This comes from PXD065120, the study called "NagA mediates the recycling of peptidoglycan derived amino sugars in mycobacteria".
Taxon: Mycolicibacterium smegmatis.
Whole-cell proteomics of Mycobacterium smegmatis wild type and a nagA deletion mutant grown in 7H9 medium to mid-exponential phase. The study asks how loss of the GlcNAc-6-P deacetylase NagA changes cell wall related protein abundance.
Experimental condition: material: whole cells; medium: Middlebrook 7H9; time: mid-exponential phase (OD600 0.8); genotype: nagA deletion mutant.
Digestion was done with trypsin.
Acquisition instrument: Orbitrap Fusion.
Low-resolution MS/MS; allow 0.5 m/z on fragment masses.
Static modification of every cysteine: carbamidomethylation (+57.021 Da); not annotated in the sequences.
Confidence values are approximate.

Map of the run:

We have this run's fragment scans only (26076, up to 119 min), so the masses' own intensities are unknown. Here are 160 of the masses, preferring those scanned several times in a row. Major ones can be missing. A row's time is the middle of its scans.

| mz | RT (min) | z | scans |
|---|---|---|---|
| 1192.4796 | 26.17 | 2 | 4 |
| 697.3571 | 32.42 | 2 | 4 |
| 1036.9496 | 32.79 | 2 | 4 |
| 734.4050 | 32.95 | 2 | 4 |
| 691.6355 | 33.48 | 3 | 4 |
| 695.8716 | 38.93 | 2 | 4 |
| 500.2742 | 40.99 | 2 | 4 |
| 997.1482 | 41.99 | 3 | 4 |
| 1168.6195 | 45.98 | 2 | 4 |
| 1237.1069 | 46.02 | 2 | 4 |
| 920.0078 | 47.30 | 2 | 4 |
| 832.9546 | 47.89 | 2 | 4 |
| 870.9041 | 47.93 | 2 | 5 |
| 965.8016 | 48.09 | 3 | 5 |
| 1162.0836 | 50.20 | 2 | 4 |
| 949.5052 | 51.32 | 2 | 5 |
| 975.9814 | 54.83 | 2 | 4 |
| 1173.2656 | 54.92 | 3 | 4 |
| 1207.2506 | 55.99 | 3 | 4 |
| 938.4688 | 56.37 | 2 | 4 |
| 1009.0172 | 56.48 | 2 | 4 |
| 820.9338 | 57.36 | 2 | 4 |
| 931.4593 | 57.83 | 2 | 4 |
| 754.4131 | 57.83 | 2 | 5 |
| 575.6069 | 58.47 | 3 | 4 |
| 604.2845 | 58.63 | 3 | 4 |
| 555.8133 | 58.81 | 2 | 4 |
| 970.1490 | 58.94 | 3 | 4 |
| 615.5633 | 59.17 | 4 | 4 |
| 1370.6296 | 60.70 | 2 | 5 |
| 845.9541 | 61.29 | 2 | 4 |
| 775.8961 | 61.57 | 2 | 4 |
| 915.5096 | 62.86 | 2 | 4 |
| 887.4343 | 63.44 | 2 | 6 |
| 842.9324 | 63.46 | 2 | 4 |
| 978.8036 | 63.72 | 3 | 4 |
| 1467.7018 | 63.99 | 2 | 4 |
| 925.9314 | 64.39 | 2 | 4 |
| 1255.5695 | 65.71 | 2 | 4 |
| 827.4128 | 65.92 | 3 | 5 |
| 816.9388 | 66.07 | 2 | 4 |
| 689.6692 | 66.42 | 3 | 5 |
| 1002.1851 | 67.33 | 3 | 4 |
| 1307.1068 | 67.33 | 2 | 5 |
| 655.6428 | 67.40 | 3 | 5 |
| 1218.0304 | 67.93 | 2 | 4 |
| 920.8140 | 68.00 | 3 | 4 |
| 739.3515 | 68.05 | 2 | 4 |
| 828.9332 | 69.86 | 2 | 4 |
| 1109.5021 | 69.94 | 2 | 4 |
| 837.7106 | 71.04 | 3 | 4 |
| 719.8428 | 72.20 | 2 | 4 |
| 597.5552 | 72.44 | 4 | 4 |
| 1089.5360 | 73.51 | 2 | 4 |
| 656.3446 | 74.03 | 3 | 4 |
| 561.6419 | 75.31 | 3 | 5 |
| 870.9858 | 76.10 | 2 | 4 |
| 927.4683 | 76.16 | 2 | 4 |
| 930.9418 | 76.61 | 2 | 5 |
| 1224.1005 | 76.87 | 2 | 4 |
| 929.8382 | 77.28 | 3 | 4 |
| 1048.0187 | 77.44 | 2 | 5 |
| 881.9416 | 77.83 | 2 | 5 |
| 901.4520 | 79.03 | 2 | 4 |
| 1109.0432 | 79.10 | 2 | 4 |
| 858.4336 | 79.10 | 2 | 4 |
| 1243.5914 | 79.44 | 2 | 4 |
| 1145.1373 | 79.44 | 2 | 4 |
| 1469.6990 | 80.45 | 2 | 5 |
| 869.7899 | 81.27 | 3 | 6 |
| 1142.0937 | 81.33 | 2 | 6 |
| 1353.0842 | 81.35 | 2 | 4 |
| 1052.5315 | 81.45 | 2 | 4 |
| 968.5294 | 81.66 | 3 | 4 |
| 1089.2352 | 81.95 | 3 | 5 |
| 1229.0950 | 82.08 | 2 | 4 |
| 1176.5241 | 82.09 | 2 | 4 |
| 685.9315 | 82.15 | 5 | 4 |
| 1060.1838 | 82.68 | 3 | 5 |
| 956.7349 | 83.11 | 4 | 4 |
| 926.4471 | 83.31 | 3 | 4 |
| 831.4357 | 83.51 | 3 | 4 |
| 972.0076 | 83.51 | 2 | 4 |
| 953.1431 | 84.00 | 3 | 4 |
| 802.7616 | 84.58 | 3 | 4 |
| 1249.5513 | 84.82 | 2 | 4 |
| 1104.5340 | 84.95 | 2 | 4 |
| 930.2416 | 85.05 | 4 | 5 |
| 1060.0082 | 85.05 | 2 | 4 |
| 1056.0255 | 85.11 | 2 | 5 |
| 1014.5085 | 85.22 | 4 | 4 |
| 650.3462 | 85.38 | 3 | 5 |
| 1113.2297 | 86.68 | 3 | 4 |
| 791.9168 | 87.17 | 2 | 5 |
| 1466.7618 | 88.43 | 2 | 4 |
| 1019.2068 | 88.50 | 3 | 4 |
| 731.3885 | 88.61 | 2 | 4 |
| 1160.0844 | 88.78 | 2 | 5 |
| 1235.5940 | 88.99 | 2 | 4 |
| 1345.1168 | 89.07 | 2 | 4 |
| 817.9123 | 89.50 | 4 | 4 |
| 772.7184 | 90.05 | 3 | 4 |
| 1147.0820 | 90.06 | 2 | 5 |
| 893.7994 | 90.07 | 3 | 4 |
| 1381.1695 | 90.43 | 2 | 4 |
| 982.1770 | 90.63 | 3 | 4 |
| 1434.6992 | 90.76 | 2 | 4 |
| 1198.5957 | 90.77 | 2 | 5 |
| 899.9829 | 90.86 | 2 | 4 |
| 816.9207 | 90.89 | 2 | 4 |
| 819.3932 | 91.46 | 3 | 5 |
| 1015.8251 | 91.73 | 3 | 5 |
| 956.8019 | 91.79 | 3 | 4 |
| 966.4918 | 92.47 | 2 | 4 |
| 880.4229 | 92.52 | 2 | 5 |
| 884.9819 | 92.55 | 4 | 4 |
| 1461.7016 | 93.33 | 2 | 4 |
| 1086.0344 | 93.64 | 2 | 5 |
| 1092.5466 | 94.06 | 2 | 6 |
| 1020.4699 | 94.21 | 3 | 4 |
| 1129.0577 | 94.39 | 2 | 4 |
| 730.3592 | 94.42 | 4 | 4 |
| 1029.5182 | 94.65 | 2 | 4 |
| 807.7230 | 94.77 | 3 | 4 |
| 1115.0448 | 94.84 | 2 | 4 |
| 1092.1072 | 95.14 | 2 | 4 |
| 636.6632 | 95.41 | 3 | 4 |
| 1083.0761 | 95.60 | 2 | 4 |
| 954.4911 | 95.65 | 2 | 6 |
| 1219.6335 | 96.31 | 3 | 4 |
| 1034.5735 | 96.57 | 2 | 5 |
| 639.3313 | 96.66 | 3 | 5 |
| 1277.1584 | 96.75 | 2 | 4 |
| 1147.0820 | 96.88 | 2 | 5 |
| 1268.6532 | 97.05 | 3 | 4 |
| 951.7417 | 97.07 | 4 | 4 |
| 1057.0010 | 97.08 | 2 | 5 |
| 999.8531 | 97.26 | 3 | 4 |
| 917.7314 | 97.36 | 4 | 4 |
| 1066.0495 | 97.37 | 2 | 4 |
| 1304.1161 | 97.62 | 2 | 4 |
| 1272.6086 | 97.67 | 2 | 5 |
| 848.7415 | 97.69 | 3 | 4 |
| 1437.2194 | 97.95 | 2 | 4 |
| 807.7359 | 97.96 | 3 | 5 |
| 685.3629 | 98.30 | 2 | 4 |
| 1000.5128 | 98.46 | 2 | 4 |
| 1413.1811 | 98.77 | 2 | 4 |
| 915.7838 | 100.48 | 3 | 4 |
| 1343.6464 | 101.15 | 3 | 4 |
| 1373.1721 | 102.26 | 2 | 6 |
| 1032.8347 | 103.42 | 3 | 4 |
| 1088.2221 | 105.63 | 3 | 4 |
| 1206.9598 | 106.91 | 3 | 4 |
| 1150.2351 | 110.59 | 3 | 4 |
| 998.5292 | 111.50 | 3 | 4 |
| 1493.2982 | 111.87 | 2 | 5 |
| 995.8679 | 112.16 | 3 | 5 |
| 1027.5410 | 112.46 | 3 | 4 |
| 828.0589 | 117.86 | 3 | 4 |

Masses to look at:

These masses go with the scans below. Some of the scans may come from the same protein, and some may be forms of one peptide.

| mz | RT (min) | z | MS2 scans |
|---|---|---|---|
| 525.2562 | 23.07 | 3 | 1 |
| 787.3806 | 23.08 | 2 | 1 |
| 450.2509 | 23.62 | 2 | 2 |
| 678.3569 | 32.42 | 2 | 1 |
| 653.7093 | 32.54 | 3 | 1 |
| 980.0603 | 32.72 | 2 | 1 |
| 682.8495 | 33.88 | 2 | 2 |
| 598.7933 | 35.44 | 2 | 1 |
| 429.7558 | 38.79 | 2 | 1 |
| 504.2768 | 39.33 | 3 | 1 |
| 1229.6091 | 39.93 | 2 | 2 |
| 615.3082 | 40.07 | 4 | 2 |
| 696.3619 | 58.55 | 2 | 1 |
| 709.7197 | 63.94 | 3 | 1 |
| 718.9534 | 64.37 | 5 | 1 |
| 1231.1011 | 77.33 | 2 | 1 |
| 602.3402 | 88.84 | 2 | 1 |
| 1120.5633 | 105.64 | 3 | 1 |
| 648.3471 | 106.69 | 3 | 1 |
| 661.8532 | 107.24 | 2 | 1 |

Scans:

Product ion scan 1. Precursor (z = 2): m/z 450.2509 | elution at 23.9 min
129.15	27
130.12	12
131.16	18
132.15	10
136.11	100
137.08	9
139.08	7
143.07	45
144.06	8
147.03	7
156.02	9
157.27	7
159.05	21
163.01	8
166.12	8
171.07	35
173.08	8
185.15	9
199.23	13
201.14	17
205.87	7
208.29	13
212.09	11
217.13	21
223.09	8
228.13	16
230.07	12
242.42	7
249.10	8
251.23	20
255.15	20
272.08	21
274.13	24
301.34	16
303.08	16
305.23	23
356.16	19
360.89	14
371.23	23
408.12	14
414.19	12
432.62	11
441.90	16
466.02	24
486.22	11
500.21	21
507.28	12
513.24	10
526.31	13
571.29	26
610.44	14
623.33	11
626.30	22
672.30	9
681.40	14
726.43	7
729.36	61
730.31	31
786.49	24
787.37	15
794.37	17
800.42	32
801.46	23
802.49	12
Peptide call: AGTGPEIVR
Confidence: 30%
Marked peaks:
- b2, 129.15
- y2, 274.13
- b7, 626.30
- b3, 230.07
- b3-H2O, 212.09
- b6, 513.24

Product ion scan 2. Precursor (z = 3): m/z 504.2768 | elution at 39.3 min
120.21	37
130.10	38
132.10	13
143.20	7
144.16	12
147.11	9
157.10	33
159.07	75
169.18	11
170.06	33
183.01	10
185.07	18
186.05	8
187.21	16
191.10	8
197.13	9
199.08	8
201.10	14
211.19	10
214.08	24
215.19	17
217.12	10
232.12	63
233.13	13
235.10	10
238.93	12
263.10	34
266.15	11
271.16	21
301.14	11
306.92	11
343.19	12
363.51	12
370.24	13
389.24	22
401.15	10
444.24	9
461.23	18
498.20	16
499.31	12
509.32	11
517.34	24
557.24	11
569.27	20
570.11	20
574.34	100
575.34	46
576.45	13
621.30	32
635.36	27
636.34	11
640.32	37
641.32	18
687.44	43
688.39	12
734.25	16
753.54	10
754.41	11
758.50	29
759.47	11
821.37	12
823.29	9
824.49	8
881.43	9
Peptide call: MTHQAAIALGQTLR
Confidence: 99%
Marked peaks:
- y5, 574.34
- y5 iso1, 575.34
- y6, 687.44
- b6, 640.32
- y1-H2O, 157.10
- y7, 758.50
- y4, 517.34
- y3, 389.24
- y2-NH3, 271.16
- b5, 569.27
- b6 iso1, 641.32
- b4, 498.20
- b3, 370.24
- y6 iso1, 688.39
- y7 iso1, 759.47

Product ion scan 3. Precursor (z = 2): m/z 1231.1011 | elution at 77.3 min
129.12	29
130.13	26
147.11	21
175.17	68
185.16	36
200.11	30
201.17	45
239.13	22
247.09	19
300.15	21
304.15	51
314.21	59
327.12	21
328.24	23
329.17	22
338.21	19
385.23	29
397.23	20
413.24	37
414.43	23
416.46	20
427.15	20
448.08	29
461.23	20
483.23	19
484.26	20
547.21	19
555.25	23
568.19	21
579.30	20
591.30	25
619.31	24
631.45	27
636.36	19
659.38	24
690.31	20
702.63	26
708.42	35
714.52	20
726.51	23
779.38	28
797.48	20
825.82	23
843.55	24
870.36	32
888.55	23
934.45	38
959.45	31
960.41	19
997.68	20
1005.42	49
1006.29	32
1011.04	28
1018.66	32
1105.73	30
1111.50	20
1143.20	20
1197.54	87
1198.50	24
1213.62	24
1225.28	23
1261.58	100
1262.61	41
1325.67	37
Peptide call: AEIVVM(ox)SNVLGAPETPAM(ox)SLDER
Confidence: 90%
Marked peaks:
- y11, 1261.58
- y1, 175.17
- b3, 314.21
- y2, 304.15
- b2, 201.17
- y11 iso1, 1262.61
- y8, 934.45
- b4, 413.24
- b9, 959.45
- a4, 385.23
- y11 2+ or a6, 631.45
- y5, 619.31
- b8-NH3, 843.55
- b6, 659.38
- a5, 484.26
- b11-H2O, 1111.50
- b9 iso1, 960.41

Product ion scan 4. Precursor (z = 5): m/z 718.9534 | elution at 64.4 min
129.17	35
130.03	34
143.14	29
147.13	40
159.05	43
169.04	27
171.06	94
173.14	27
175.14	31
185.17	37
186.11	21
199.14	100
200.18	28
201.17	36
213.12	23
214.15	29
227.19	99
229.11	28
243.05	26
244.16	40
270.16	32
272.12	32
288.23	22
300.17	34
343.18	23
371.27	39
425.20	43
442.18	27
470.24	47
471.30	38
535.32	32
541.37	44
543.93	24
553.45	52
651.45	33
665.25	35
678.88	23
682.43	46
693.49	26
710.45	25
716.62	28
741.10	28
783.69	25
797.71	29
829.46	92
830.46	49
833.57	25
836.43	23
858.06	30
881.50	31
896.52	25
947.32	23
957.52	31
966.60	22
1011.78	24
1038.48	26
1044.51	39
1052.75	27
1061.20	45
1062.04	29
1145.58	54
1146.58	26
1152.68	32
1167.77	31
Peptide call: ILVNELAMRPHNSGHWTM(ox)DGAVTSQFEQHLR
Confidence: 55%
Also possible: ILVNELAM(ox)RPHNSGHWTMDGAVTSQFEQHLR [35%]
The peaks do not settle the modification site.
Marked peaks, assuming the first:
- a2, 199.14
- b2, 227.19
- y6, 829.46
- y9, 1145.58
- y4, 553.45
- y6 iso1, 830.46
- b6 or y5, 682.43
- immonium W, 159.05
- y3, 425.20
- y8, 1044.51
- y4-H2O, 535.32
- y2-H2O, 270.16
- y7, 957.52
- y1, 175.14
- b18 2+, 1052.75
- y9 iso1, 1146.58
- y3 2+, 213.12
- y2, 288.23

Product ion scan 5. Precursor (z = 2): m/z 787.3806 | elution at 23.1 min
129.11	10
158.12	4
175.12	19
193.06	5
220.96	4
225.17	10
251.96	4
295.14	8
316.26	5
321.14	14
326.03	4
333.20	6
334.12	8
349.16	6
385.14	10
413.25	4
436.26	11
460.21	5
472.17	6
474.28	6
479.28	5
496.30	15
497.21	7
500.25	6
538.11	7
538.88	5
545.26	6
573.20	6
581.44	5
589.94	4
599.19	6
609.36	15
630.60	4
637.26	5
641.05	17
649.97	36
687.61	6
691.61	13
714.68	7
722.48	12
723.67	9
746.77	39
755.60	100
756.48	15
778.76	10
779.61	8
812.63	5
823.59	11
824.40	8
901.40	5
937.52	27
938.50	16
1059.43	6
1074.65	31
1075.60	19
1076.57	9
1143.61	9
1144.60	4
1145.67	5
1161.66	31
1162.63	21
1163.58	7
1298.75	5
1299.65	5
Peptide call: GAM(ox)HSHNTLIYSAR
Confidence: 99%
Marked peaks:
- y11 2+, 649.97
- y9, 1074.65
- y10, 1161.66
- y8, 937.52
- y10 iso1, 1162.63
- y9 iso1, 1075.60
- y1, 175.12
- y11-H2O 2+, 641.05
- y8 iso1, 938.50
- y4, 496.30
- y5, 609.36
- y6, 722.48
- y7, 823.59
- a4, 385.14
- b2, 129.11
- parent-H2O 2+, 778.76
- y10-H2O, 1143.61
- a5, 472.17
- b5, 500.25
- y3, 333.20
- y11, 1298.75
- y11 iso1, 1299.65
- y3-NH3, 316.26
- y4-NH3, 479.28
- y10 2+, 581.44
- b6, 637.26
- b4, 413.25
- y1-NH3, 158.12

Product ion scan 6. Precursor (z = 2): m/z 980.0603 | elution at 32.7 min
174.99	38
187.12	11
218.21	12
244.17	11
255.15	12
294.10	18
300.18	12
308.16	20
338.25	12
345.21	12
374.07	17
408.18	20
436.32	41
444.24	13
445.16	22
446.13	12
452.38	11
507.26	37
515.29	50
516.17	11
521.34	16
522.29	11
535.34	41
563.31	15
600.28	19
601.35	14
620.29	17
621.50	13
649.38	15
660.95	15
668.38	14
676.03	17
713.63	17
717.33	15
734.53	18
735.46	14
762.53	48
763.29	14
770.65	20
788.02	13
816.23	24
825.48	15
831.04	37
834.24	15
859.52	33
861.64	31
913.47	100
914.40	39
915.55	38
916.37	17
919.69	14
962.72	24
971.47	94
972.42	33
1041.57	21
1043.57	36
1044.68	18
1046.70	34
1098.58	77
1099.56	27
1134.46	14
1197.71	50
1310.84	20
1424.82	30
Peptide call: KLGHVNLVGKPGEDVAAVR
Confidence: 99%
Marked peaks:
- y9, 913.47
- parent-H2O 2+, 971.47
- y11, 1098.58
- y5, 515.29
- y12, 1197.71
- b7 or y15 2+, 762.53
- b4, 436.32
- b5, 535.34
- y9 iso1, 914.40
- y1, 174.99
- y16 2+, 831.04
- b10, 1046.70
- y17 2+, 859.52
- b8, 861.64
- y14, 1424.82
- y11 iso1, 1099.56
- y10, 1041.57
- a4, 408.18
- y13, 1310.84
- a7, 734.53
- y10 2+, 521.34
- b6, 649.38
- y3, 345.21
- y5 iso1, 516.17

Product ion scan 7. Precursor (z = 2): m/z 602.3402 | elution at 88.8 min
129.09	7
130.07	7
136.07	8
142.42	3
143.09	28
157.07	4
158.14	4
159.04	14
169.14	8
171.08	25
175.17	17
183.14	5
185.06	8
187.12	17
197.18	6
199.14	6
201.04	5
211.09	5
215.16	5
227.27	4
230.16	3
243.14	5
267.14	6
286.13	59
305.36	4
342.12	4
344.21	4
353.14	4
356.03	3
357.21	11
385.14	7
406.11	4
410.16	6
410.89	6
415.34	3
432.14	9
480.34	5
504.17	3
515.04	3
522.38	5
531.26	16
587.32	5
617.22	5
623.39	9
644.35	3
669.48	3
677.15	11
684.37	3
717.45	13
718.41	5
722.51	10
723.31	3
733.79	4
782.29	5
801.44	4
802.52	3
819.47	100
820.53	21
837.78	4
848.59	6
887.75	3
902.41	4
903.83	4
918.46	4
Peptide call: GLDVPVTSLFR
Confidence: 99%
Marked peaks:
- y7, 819.47
- b3, 286.13
- a2, 143.09
- b2, 171.08
- y7 iso1, 820.53
- y1, 175.17
- a4, 357.21
- y6, 722.51
- y5, 623.39
- b4, 385.14
- y4, 522.38
- y1-NH3, 158.14
- y8, 918.46
- y1-H2O, 157.07
- y7-H2O, 801.44
- y6 iso1, 723.31

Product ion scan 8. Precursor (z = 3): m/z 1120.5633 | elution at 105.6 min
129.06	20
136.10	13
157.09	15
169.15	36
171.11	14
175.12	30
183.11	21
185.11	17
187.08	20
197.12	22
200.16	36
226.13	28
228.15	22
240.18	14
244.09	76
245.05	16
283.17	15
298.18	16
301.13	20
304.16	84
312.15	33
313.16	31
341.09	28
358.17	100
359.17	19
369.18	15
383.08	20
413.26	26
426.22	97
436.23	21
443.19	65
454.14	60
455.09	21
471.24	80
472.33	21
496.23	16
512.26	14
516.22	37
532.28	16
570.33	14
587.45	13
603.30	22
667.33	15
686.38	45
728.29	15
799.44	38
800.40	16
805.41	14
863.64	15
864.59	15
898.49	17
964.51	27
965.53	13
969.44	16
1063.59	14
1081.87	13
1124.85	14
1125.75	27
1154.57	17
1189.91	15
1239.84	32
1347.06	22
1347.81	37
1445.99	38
Peptide call: GGENIPVTDVESAIFDHPDVLNAAVIGLPDER
Confidence: 90%
Marked peaks:
- b4, 358.17
- y2, 304.16
- b5, 471.24
- b3, 244.09
- a5, 443.19
- y6, 686.38
- y7, 799.44
- y4, 516.22
- y1, 175.12
- b3-H2O, 226.13
- b4-NH3, 341.09
- b10-H2O, 964.51
- y25 2+, 1347.06
- b5 iso1, 472.33
- b4 iso1, 359.17
- y8, 898.49
- y11, 1154.57
- y7 iso1, 800.40
- y9, 969.44
- y1-H2O, 157.09
- y22 2+, 1189.91
- b7, 667.33
- y20 2+, 1081.87
- b10-H2O iso1, 965.53

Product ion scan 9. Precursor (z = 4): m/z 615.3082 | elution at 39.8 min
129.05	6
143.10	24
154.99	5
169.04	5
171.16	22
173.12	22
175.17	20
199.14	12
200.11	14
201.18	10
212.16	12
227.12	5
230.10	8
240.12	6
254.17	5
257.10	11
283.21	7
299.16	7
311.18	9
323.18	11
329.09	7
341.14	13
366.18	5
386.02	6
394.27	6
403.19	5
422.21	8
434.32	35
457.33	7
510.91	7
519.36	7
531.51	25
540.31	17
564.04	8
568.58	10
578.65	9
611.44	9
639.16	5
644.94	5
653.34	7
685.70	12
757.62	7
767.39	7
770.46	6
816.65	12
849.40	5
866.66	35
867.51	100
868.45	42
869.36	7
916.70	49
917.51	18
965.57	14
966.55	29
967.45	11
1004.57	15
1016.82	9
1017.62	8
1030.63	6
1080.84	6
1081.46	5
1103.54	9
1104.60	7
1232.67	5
Peptide call: VAQGATVVTFDHEHVPTEHLDR
Confidence: 99%
Marked peaks:
- y7, 867.51
- y15 2+, 916.70
- y7 iso1, 868.45
- y7 2+, 434.32
- y14 2+, 866.66
- y8, 966.55
- b15 3+, 531.51
- a2, 143.10
- b2, 171.16
- y1, 175.17
- y4, 540.31
- y11 2+, 685.70
- y13 2+, 816.65
- y8 iso1, 967.45
- y17 2+, 1016.82
- y9, 1103.54
- y14 3+, 578.65
- b3, 299.16
- y9 iso1, 1104.60
- y6, 770.46
- y19 2+, 1080.84
- y7-H2O, 849.40
- y3, 403.19
- y10, 1232.67

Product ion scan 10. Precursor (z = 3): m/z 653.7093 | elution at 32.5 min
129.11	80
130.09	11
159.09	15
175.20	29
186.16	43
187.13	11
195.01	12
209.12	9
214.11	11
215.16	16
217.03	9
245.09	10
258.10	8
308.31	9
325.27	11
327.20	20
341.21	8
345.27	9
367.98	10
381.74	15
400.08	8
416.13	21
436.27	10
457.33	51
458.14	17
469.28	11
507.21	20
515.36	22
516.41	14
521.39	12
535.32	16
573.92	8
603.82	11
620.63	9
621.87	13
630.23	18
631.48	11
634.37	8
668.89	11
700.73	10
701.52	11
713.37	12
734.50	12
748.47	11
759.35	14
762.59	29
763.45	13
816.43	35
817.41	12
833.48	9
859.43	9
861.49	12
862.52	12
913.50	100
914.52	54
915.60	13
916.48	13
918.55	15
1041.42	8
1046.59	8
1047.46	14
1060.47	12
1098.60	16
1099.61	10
The same neutral mass as scan 6, in a different charge state and at about the same time. Recurring here: scan 6's b10, y1, y3, y5, y9, y10 2+, y11 and y17 2+.
Peptide call: KLGHVNLVGKPGEDVAAVR
Confidence: 99%
Marked peaks:
- y9, 913.50
- y9 iso1, 914.52
- y9 2+, 457.33
- y8, 816.43
- y1, 175.20
- y15 2+ or b7, 762.59
- y5, 515.36
- y4, 416.13
- y3-H2O, 327.20
- y6, 630.23
- y11, 1098.60
- b5, 535.32
- b9, 918.55
- b7 2+, 381.74
- y7, 759.35
- a7, 734.50
- b8, 861.49
- y10 2+, 521.39
- y8 iso1, 817.41
- y14 2+, 713.37
- a2, 214.11
- b6 2+, 325.27
- b4, 436.27
- y11 iso1, 1099.61
- y3, 345.27
- y17 2+, 859.43
- b10, 1046.59

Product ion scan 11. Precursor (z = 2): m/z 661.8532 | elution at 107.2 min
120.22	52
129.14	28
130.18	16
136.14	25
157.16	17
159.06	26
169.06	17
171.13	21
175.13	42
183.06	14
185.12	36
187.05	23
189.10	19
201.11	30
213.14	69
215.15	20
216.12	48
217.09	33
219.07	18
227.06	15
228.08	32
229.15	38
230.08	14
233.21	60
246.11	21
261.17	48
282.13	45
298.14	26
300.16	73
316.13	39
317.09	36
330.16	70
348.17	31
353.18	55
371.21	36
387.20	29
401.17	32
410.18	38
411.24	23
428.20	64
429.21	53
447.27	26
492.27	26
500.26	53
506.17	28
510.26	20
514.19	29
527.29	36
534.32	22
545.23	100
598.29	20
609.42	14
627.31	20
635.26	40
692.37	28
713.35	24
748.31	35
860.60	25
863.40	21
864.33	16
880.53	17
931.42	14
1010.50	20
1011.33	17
Peptide call: FLSVIAFPDSQV
Confidence: 95%
Marked peaks:
- y5, 545.23
- b3-H2O, 330.16
- a2, 233.21
- b2, 261.17
- y2-H2O, 228.08
- b3, 348.17
- y6, 692.37
- b4, 447.27
- y2, 246.11

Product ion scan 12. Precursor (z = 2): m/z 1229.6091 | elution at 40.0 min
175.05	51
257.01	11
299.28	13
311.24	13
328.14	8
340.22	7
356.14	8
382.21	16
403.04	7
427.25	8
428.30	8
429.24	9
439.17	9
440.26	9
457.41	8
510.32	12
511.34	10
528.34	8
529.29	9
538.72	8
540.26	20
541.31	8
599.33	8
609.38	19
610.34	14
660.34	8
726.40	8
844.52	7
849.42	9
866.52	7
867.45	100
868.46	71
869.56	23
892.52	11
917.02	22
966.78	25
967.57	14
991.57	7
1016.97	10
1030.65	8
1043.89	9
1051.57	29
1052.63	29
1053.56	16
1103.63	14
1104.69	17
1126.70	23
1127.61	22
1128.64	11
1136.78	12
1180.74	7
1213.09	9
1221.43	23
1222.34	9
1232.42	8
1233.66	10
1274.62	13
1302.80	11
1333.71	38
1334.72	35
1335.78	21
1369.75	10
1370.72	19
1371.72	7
The same neutral mass as scan 9, at another charge and at about the same time. Shared peaks include scan 9's b3, y1, y3, y4, y7, y9 and y10.
Peptide call: VAQGATVVTFDHEHVPTEHLDR
Confidence: 99%
Marked peaks:
- y7, 867.45
- y7 iso1, 868.46
- y1, 175.05
- y4, 540.26
- b7-H2O, 609.38
- y9, 1103.63
- b3, 299.28
- b6-H2O, 510.32
- y11, 1369.75
- y7-H2O, 849.42
- y10, 1232.42
- a4, 328.14
- y4 iso1, 541.31
- a7, 599.33
- b5, 427.25
- b4, 356.14
- b6, 528.34
- b8, 726.40
- y3, 403.04

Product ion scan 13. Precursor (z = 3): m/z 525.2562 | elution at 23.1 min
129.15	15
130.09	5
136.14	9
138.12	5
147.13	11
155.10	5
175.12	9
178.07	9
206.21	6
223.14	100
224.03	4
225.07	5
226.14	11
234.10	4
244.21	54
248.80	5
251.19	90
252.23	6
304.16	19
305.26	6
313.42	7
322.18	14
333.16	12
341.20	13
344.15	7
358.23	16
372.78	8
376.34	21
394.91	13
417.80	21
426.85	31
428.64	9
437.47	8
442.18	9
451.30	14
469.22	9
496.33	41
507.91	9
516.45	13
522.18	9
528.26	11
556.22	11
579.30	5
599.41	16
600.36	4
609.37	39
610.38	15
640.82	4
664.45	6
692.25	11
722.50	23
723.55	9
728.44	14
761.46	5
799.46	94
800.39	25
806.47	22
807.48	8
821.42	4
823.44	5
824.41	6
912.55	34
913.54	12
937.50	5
The same neutral mass as scan 5, in a different charge state and at about the same time. Recurring here: that scan's b2, y1, y3, y4, y5, y6, y7 and y8.
Peptide call: GAM(ox)HSHNTLIYSAR
Confidence: 99%
Marked peaks:
- y4, 496.33
- y5, 609.37
- b8 2+, 426.85
- y6, 722.50
- y7-NH3, 806.47
- b8-H2O 2+, 417.80
- b7 2+, 376.34
- b2, 129.15
- y5 iso1, 610.38
- y3, 333.16
- immonium Y, 136.14
- y1, 175.12
- y8 2+, 469.22
- y7-NH3 iso1, 807.48
- y8, 937.50
- y4 2+, 248.80
- y7, 823.44

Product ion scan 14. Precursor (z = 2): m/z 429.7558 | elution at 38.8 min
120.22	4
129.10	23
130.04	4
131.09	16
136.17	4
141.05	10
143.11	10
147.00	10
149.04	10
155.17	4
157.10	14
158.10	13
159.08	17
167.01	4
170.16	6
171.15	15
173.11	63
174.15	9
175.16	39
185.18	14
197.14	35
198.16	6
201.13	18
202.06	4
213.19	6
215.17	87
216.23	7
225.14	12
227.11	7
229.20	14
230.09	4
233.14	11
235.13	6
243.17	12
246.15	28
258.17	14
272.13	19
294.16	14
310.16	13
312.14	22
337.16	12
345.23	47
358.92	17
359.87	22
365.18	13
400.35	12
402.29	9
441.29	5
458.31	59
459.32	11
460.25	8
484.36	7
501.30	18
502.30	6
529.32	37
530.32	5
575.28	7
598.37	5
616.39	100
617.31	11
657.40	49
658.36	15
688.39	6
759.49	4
Peptide call: ELSALVAR
Confidence: 99%
Marked peaks:
- y6, 616.39
- a2, 215.17
- y4, 458.31
- y3, 345.23
- y1, 175.16
- y5, 529.32
- y2, 246.15
- b3-H2O, 312.14
- y1-H2O, 157.10
- b2, 243.17
- b2-H2O, 225.14
- y4 iso1, 459.32
- y6 iso1, 617.31
- y4-NH3, 441.29
- y6-H2O, 598.37
- y5 iso1, 530.32

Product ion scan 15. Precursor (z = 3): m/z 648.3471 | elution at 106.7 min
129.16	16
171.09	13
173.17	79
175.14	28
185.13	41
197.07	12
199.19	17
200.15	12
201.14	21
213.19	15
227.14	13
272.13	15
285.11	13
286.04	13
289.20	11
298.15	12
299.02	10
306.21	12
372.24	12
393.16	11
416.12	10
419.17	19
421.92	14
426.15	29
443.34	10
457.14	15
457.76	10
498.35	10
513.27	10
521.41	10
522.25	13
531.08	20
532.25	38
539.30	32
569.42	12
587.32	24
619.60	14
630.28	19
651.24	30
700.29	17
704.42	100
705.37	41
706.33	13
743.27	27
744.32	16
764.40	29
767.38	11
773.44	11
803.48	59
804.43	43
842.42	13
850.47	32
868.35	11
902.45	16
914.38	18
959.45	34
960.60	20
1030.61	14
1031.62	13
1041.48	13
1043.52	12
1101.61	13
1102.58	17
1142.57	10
Peptide call: IVDDTGAAVAAGVVGDLLMR
Confidence: 99%
Marked peaks:
- y6, 704.42
- y7, 803.48
- a2, 185.13
- y6 iso1, 705.37
- y4, 532.25
- y9, 959.45
- y1, 175.14
- b8, 743.27
- y9 iso1, 960.60
- y3, 419.17
- y5-NH3, 630.28
- y15 2+, 700.29
- b8 iso1, 744.32
- y8, 902.45
- b2, 213.19
- b10 2+, 457.14
- y10, 1030.61
- b12, 1041.48
- b9, 842.42
- y11, 1101.61
- y2, 306.21
- b12 2+, 521.41

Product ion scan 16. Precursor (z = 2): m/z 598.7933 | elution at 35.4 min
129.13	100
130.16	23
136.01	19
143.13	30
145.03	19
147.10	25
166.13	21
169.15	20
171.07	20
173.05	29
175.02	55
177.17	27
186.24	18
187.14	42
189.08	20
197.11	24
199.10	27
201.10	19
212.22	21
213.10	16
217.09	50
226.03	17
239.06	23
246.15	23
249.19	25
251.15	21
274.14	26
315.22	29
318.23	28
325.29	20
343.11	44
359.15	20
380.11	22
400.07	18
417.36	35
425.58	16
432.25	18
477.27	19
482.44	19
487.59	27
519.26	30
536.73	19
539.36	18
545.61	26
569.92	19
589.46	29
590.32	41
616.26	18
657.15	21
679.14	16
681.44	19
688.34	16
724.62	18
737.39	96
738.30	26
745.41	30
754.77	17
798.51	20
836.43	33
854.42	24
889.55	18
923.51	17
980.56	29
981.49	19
Peptide call: TDGSVFAGSEVK
Confidence: 99%
Marked peaks:
- y1-H2O, 129.13
- y7, 737.39
- b2, 217.09
- b4-H2O, 343.11
- y6, 590.32
- y8, 836.43
- y5, 519.26
- y10, 980.56
- b2-H2O, 199.10
- b3, 274.14
- y7 iso1, 738.30
- y1, 147.10
- y2 or a3, 246.15
- a2, 189.08
- y10 iso1, 981.49
- a5, 432.25
- y9, 923.51

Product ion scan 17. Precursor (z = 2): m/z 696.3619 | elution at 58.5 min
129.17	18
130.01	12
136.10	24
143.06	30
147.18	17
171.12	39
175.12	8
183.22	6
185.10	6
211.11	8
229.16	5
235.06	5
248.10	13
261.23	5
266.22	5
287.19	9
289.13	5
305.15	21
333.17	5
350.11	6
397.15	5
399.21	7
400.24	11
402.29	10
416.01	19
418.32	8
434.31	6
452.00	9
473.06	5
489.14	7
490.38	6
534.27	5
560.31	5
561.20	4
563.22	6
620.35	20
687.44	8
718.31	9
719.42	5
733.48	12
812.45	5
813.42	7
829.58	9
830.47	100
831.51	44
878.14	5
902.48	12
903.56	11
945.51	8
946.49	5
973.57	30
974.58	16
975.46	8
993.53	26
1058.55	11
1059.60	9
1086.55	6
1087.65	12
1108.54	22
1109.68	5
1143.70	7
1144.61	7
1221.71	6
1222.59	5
Peptide call: AVLDYPLGETSAR
Confidence: 99%
Marked peaks:
- y8, 830.47
- y8 iso1, 831.51
- b2, 171.12
- a2, 143.06
- y9, 993.53
- immonium Y, 136.10
- y10, 1108.54
- y6, 620.35
- y8 2+, 416.01
- y7, 733.48
- b10, 1059.60
- b8, 829.58
- y1, 175.12
- parent-H2O 2+, 687.44
- y8-NH3, 813.42
- b4, 399.21
- y4, 434.31
- y5, 563.22
- y11, 1221.71
- y2-NH3, 229.16
- y10 iso1, 1109.68
- y3, 333.17
- y8-H2O, 812.45
- a5, 534.27
- b3-H2O, 266.22
- y11 iso1, 1222.59

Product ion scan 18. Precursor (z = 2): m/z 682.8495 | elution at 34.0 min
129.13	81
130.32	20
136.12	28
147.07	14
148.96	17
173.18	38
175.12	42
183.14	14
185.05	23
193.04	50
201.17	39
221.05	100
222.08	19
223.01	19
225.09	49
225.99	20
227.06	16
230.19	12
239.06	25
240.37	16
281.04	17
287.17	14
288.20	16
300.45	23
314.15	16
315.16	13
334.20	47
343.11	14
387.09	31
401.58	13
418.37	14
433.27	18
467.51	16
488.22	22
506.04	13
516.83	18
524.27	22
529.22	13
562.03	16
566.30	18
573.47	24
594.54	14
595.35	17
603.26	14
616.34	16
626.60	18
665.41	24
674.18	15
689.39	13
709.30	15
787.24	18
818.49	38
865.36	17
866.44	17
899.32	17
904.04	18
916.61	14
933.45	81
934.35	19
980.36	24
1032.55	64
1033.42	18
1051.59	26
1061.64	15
Peptide call: SLLADAAQAHPDR
Confidence: 99%
Marked peaks:
- y1, 175.12
- b2, 201.17
- a2, 173.18
- y3, 387.09
- y10, 1051.59
- y9, 980.36
- y4, 524.27
- y8 2+, 433.27
- y5, 595.35
- y8, 865.36
- b3, 314.15
- parent-H2O 2+, 674.18
- b2-H2O, 183.14

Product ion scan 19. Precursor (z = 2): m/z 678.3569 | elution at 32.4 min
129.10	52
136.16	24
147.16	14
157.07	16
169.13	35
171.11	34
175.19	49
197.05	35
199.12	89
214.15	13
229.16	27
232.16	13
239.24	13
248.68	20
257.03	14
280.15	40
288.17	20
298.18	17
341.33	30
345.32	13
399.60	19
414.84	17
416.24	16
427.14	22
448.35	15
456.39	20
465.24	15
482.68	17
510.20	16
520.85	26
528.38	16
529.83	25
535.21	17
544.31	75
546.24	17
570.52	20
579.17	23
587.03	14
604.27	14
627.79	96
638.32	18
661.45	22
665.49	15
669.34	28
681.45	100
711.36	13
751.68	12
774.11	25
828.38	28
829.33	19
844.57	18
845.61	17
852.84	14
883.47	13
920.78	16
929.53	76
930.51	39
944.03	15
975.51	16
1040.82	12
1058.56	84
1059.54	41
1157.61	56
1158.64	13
Peptide call: TPVETFHGAQLR
Confidence: 99%
Marked peaks:
- y6, 681.45
- y11 2+, 627.79
- b2, 199.12
- y9, 1058.56
- y8, 929.53
- y5, 544.31
- y10, 1157.61
- y1, 175.19
- y9 iso1, 1059.54
- b3-H2O, 280.15
- y8 iso1, 930.51
- a2, 171.11
- y6 2+, 341.33
- y7, 828.38
- parent-H2O 2+, 669.34
- y9 2+, 529.83
- b4, 427.14
- y2, 288.17
- y7 iso1, 829.33
- y7 2+, 414.84
- b3, 298.18
- y3, 416.24
- b5, 528.38
- y1-H2O, 157.07
- b5-H2O, 510.20
- y8 2+, 465.24
- y10 iso1, 1158.64

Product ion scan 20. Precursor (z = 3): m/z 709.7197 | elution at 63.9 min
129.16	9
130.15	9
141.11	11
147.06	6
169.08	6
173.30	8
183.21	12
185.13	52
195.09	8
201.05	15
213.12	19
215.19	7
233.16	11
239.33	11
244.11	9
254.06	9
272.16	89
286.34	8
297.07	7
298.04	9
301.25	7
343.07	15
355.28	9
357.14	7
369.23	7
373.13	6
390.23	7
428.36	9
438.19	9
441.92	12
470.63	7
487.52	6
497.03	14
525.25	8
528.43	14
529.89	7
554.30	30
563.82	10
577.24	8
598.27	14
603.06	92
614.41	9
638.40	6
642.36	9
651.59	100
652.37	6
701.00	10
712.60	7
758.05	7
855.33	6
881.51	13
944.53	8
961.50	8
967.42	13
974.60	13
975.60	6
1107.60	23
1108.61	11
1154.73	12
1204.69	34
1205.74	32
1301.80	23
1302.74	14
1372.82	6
Peptide call: LVADGVTVAPPPEALVHAQDK
Confidence: 90%
Marked peaks:
- y12 2+, 651.59
- y11 2+, 603.06
- a2, 185.13
- y11, 1204.69
- y11 iso1, 1205.74
- y10 2+, 554.30
- y12, 1301.80
- y10, 1107.60
- b2, 213.12
- y12 iso1, 1302.74
- y5, 598.27
- y8, 881.51
- y10 iso1, 1108.61
- y1-NH3, 130.15
- y2-H2O, 244.11
- b5-H2O, 438.19
- y12-H2O 2+, 642.36
- y1-H2O, 129.16
- y17 3+, 577.24
- b2-H2O, 195.09
- y15 3+, 525.25
- y3, 390.23
- y3-NH3, 373.13
- b7-H2O, 638.40
- y13, 1372.82
- y1, 147.06

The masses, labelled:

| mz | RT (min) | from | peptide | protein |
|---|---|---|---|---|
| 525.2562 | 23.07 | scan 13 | GAM(ox)HSHNTLIYSAR | Long-chain-fatty-acid--CoA ligase FadD13 (A0QZQ6) |
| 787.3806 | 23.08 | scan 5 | GAM(ox)HSHNTLIYSAR | Long-chain-fatty-acid--CoA ligase FadD13 (A0QZQ6) |
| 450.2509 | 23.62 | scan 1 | AGTGPEIVR (only a guess) | Transcriptional regulator, XRE family (I7GG98), if the peptide is right |
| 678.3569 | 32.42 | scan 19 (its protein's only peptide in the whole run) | TPVETFHGAQLR | FAD-dependent oxidoreductase 2 FAD binding domain-containing protein (A0QUG2) (rests on one peptide) |
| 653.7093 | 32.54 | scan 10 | KLGHVNLVGKPGEDVAAVR | purK |
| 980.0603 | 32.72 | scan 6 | KLGHVNLVGKPGEDVAAVR | purK |
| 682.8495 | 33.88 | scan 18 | SLLADAAQAHPDR | Long-chain-fatty-acid--CoA ligase FadD13 (A0QZQ6) |
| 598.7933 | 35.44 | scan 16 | TDGSVFAGSEVK | Long-chain-fatty-acid--CoA ligase FadD13 (A0QZQ6) |
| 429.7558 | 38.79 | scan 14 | ELSALVAR | purK |
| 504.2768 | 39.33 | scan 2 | MTHQAAIALGQTLR | purK |
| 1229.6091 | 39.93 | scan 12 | VAQGATVVTFDHEHVPTEHLDR | purK |
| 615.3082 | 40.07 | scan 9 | VAQGATVVTFDHEHVPTEHLDR | purK |
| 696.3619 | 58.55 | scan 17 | AVLDYPLGETSAR | purK |
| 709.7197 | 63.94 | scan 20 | LVADGVTVAPPPEALVHAQDK | purK |
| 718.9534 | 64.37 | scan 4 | ILVNELAMRPHNSGHWTM(ox)DGAVTSQFEQHLR (site uncertain) | purK |
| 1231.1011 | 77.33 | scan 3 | AEIVVM(ox)SNVLGAPETPAM(ox)SLDER | purK |
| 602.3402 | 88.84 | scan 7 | GLDVPVTSLFR | Transcriptional regulator, XRE family (I7GG98) |
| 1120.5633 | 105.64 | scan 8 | GGENIPVTDVESAIFDHPDVLNAAVIGLPDER | Long-chain-fatty-acid--CoA ligase FadD13 (A0QZQ6) |
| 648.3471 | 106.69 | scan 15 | IVDDTGAAVAAGVVGDLLMR | Long-chain-fatty-acid--CoA ligase FadD13 (A0QZQ6) |
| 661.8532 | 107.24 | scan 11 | FLSVIAFPDSQV | Transcriptional regulator, XRE family (I7GG98) |

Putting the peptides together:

- Scans 2, 3, 4, 6, 9, 10, 12, 14, 17 and 20: 8 peptides of N5-carboxyaminoimidazole ribonucleotide synthase (purK, I7FHE6). These scans cover residues 29-42, 73-115, 200-207, 275-341 and 366-384 of its 411 residues.
- Scans 5, 8, 13, 15, 16 and 18: 5 peptides of Long-chain-fatty-acid--CoA ligase FadD13 (MSMEG_4112, A0QZQ6). These scans cover residues 41-53, 222-235, 376-407 and 459-490 of its 555 residues.
- Scans 7 and 11: 2 peptides of Transcriptional regulator, XRE family (MSMEI_6103, I7GG98). These scans cover residues 83-93 and 205-216 of its 216 residues. Scan 1 may belong here too.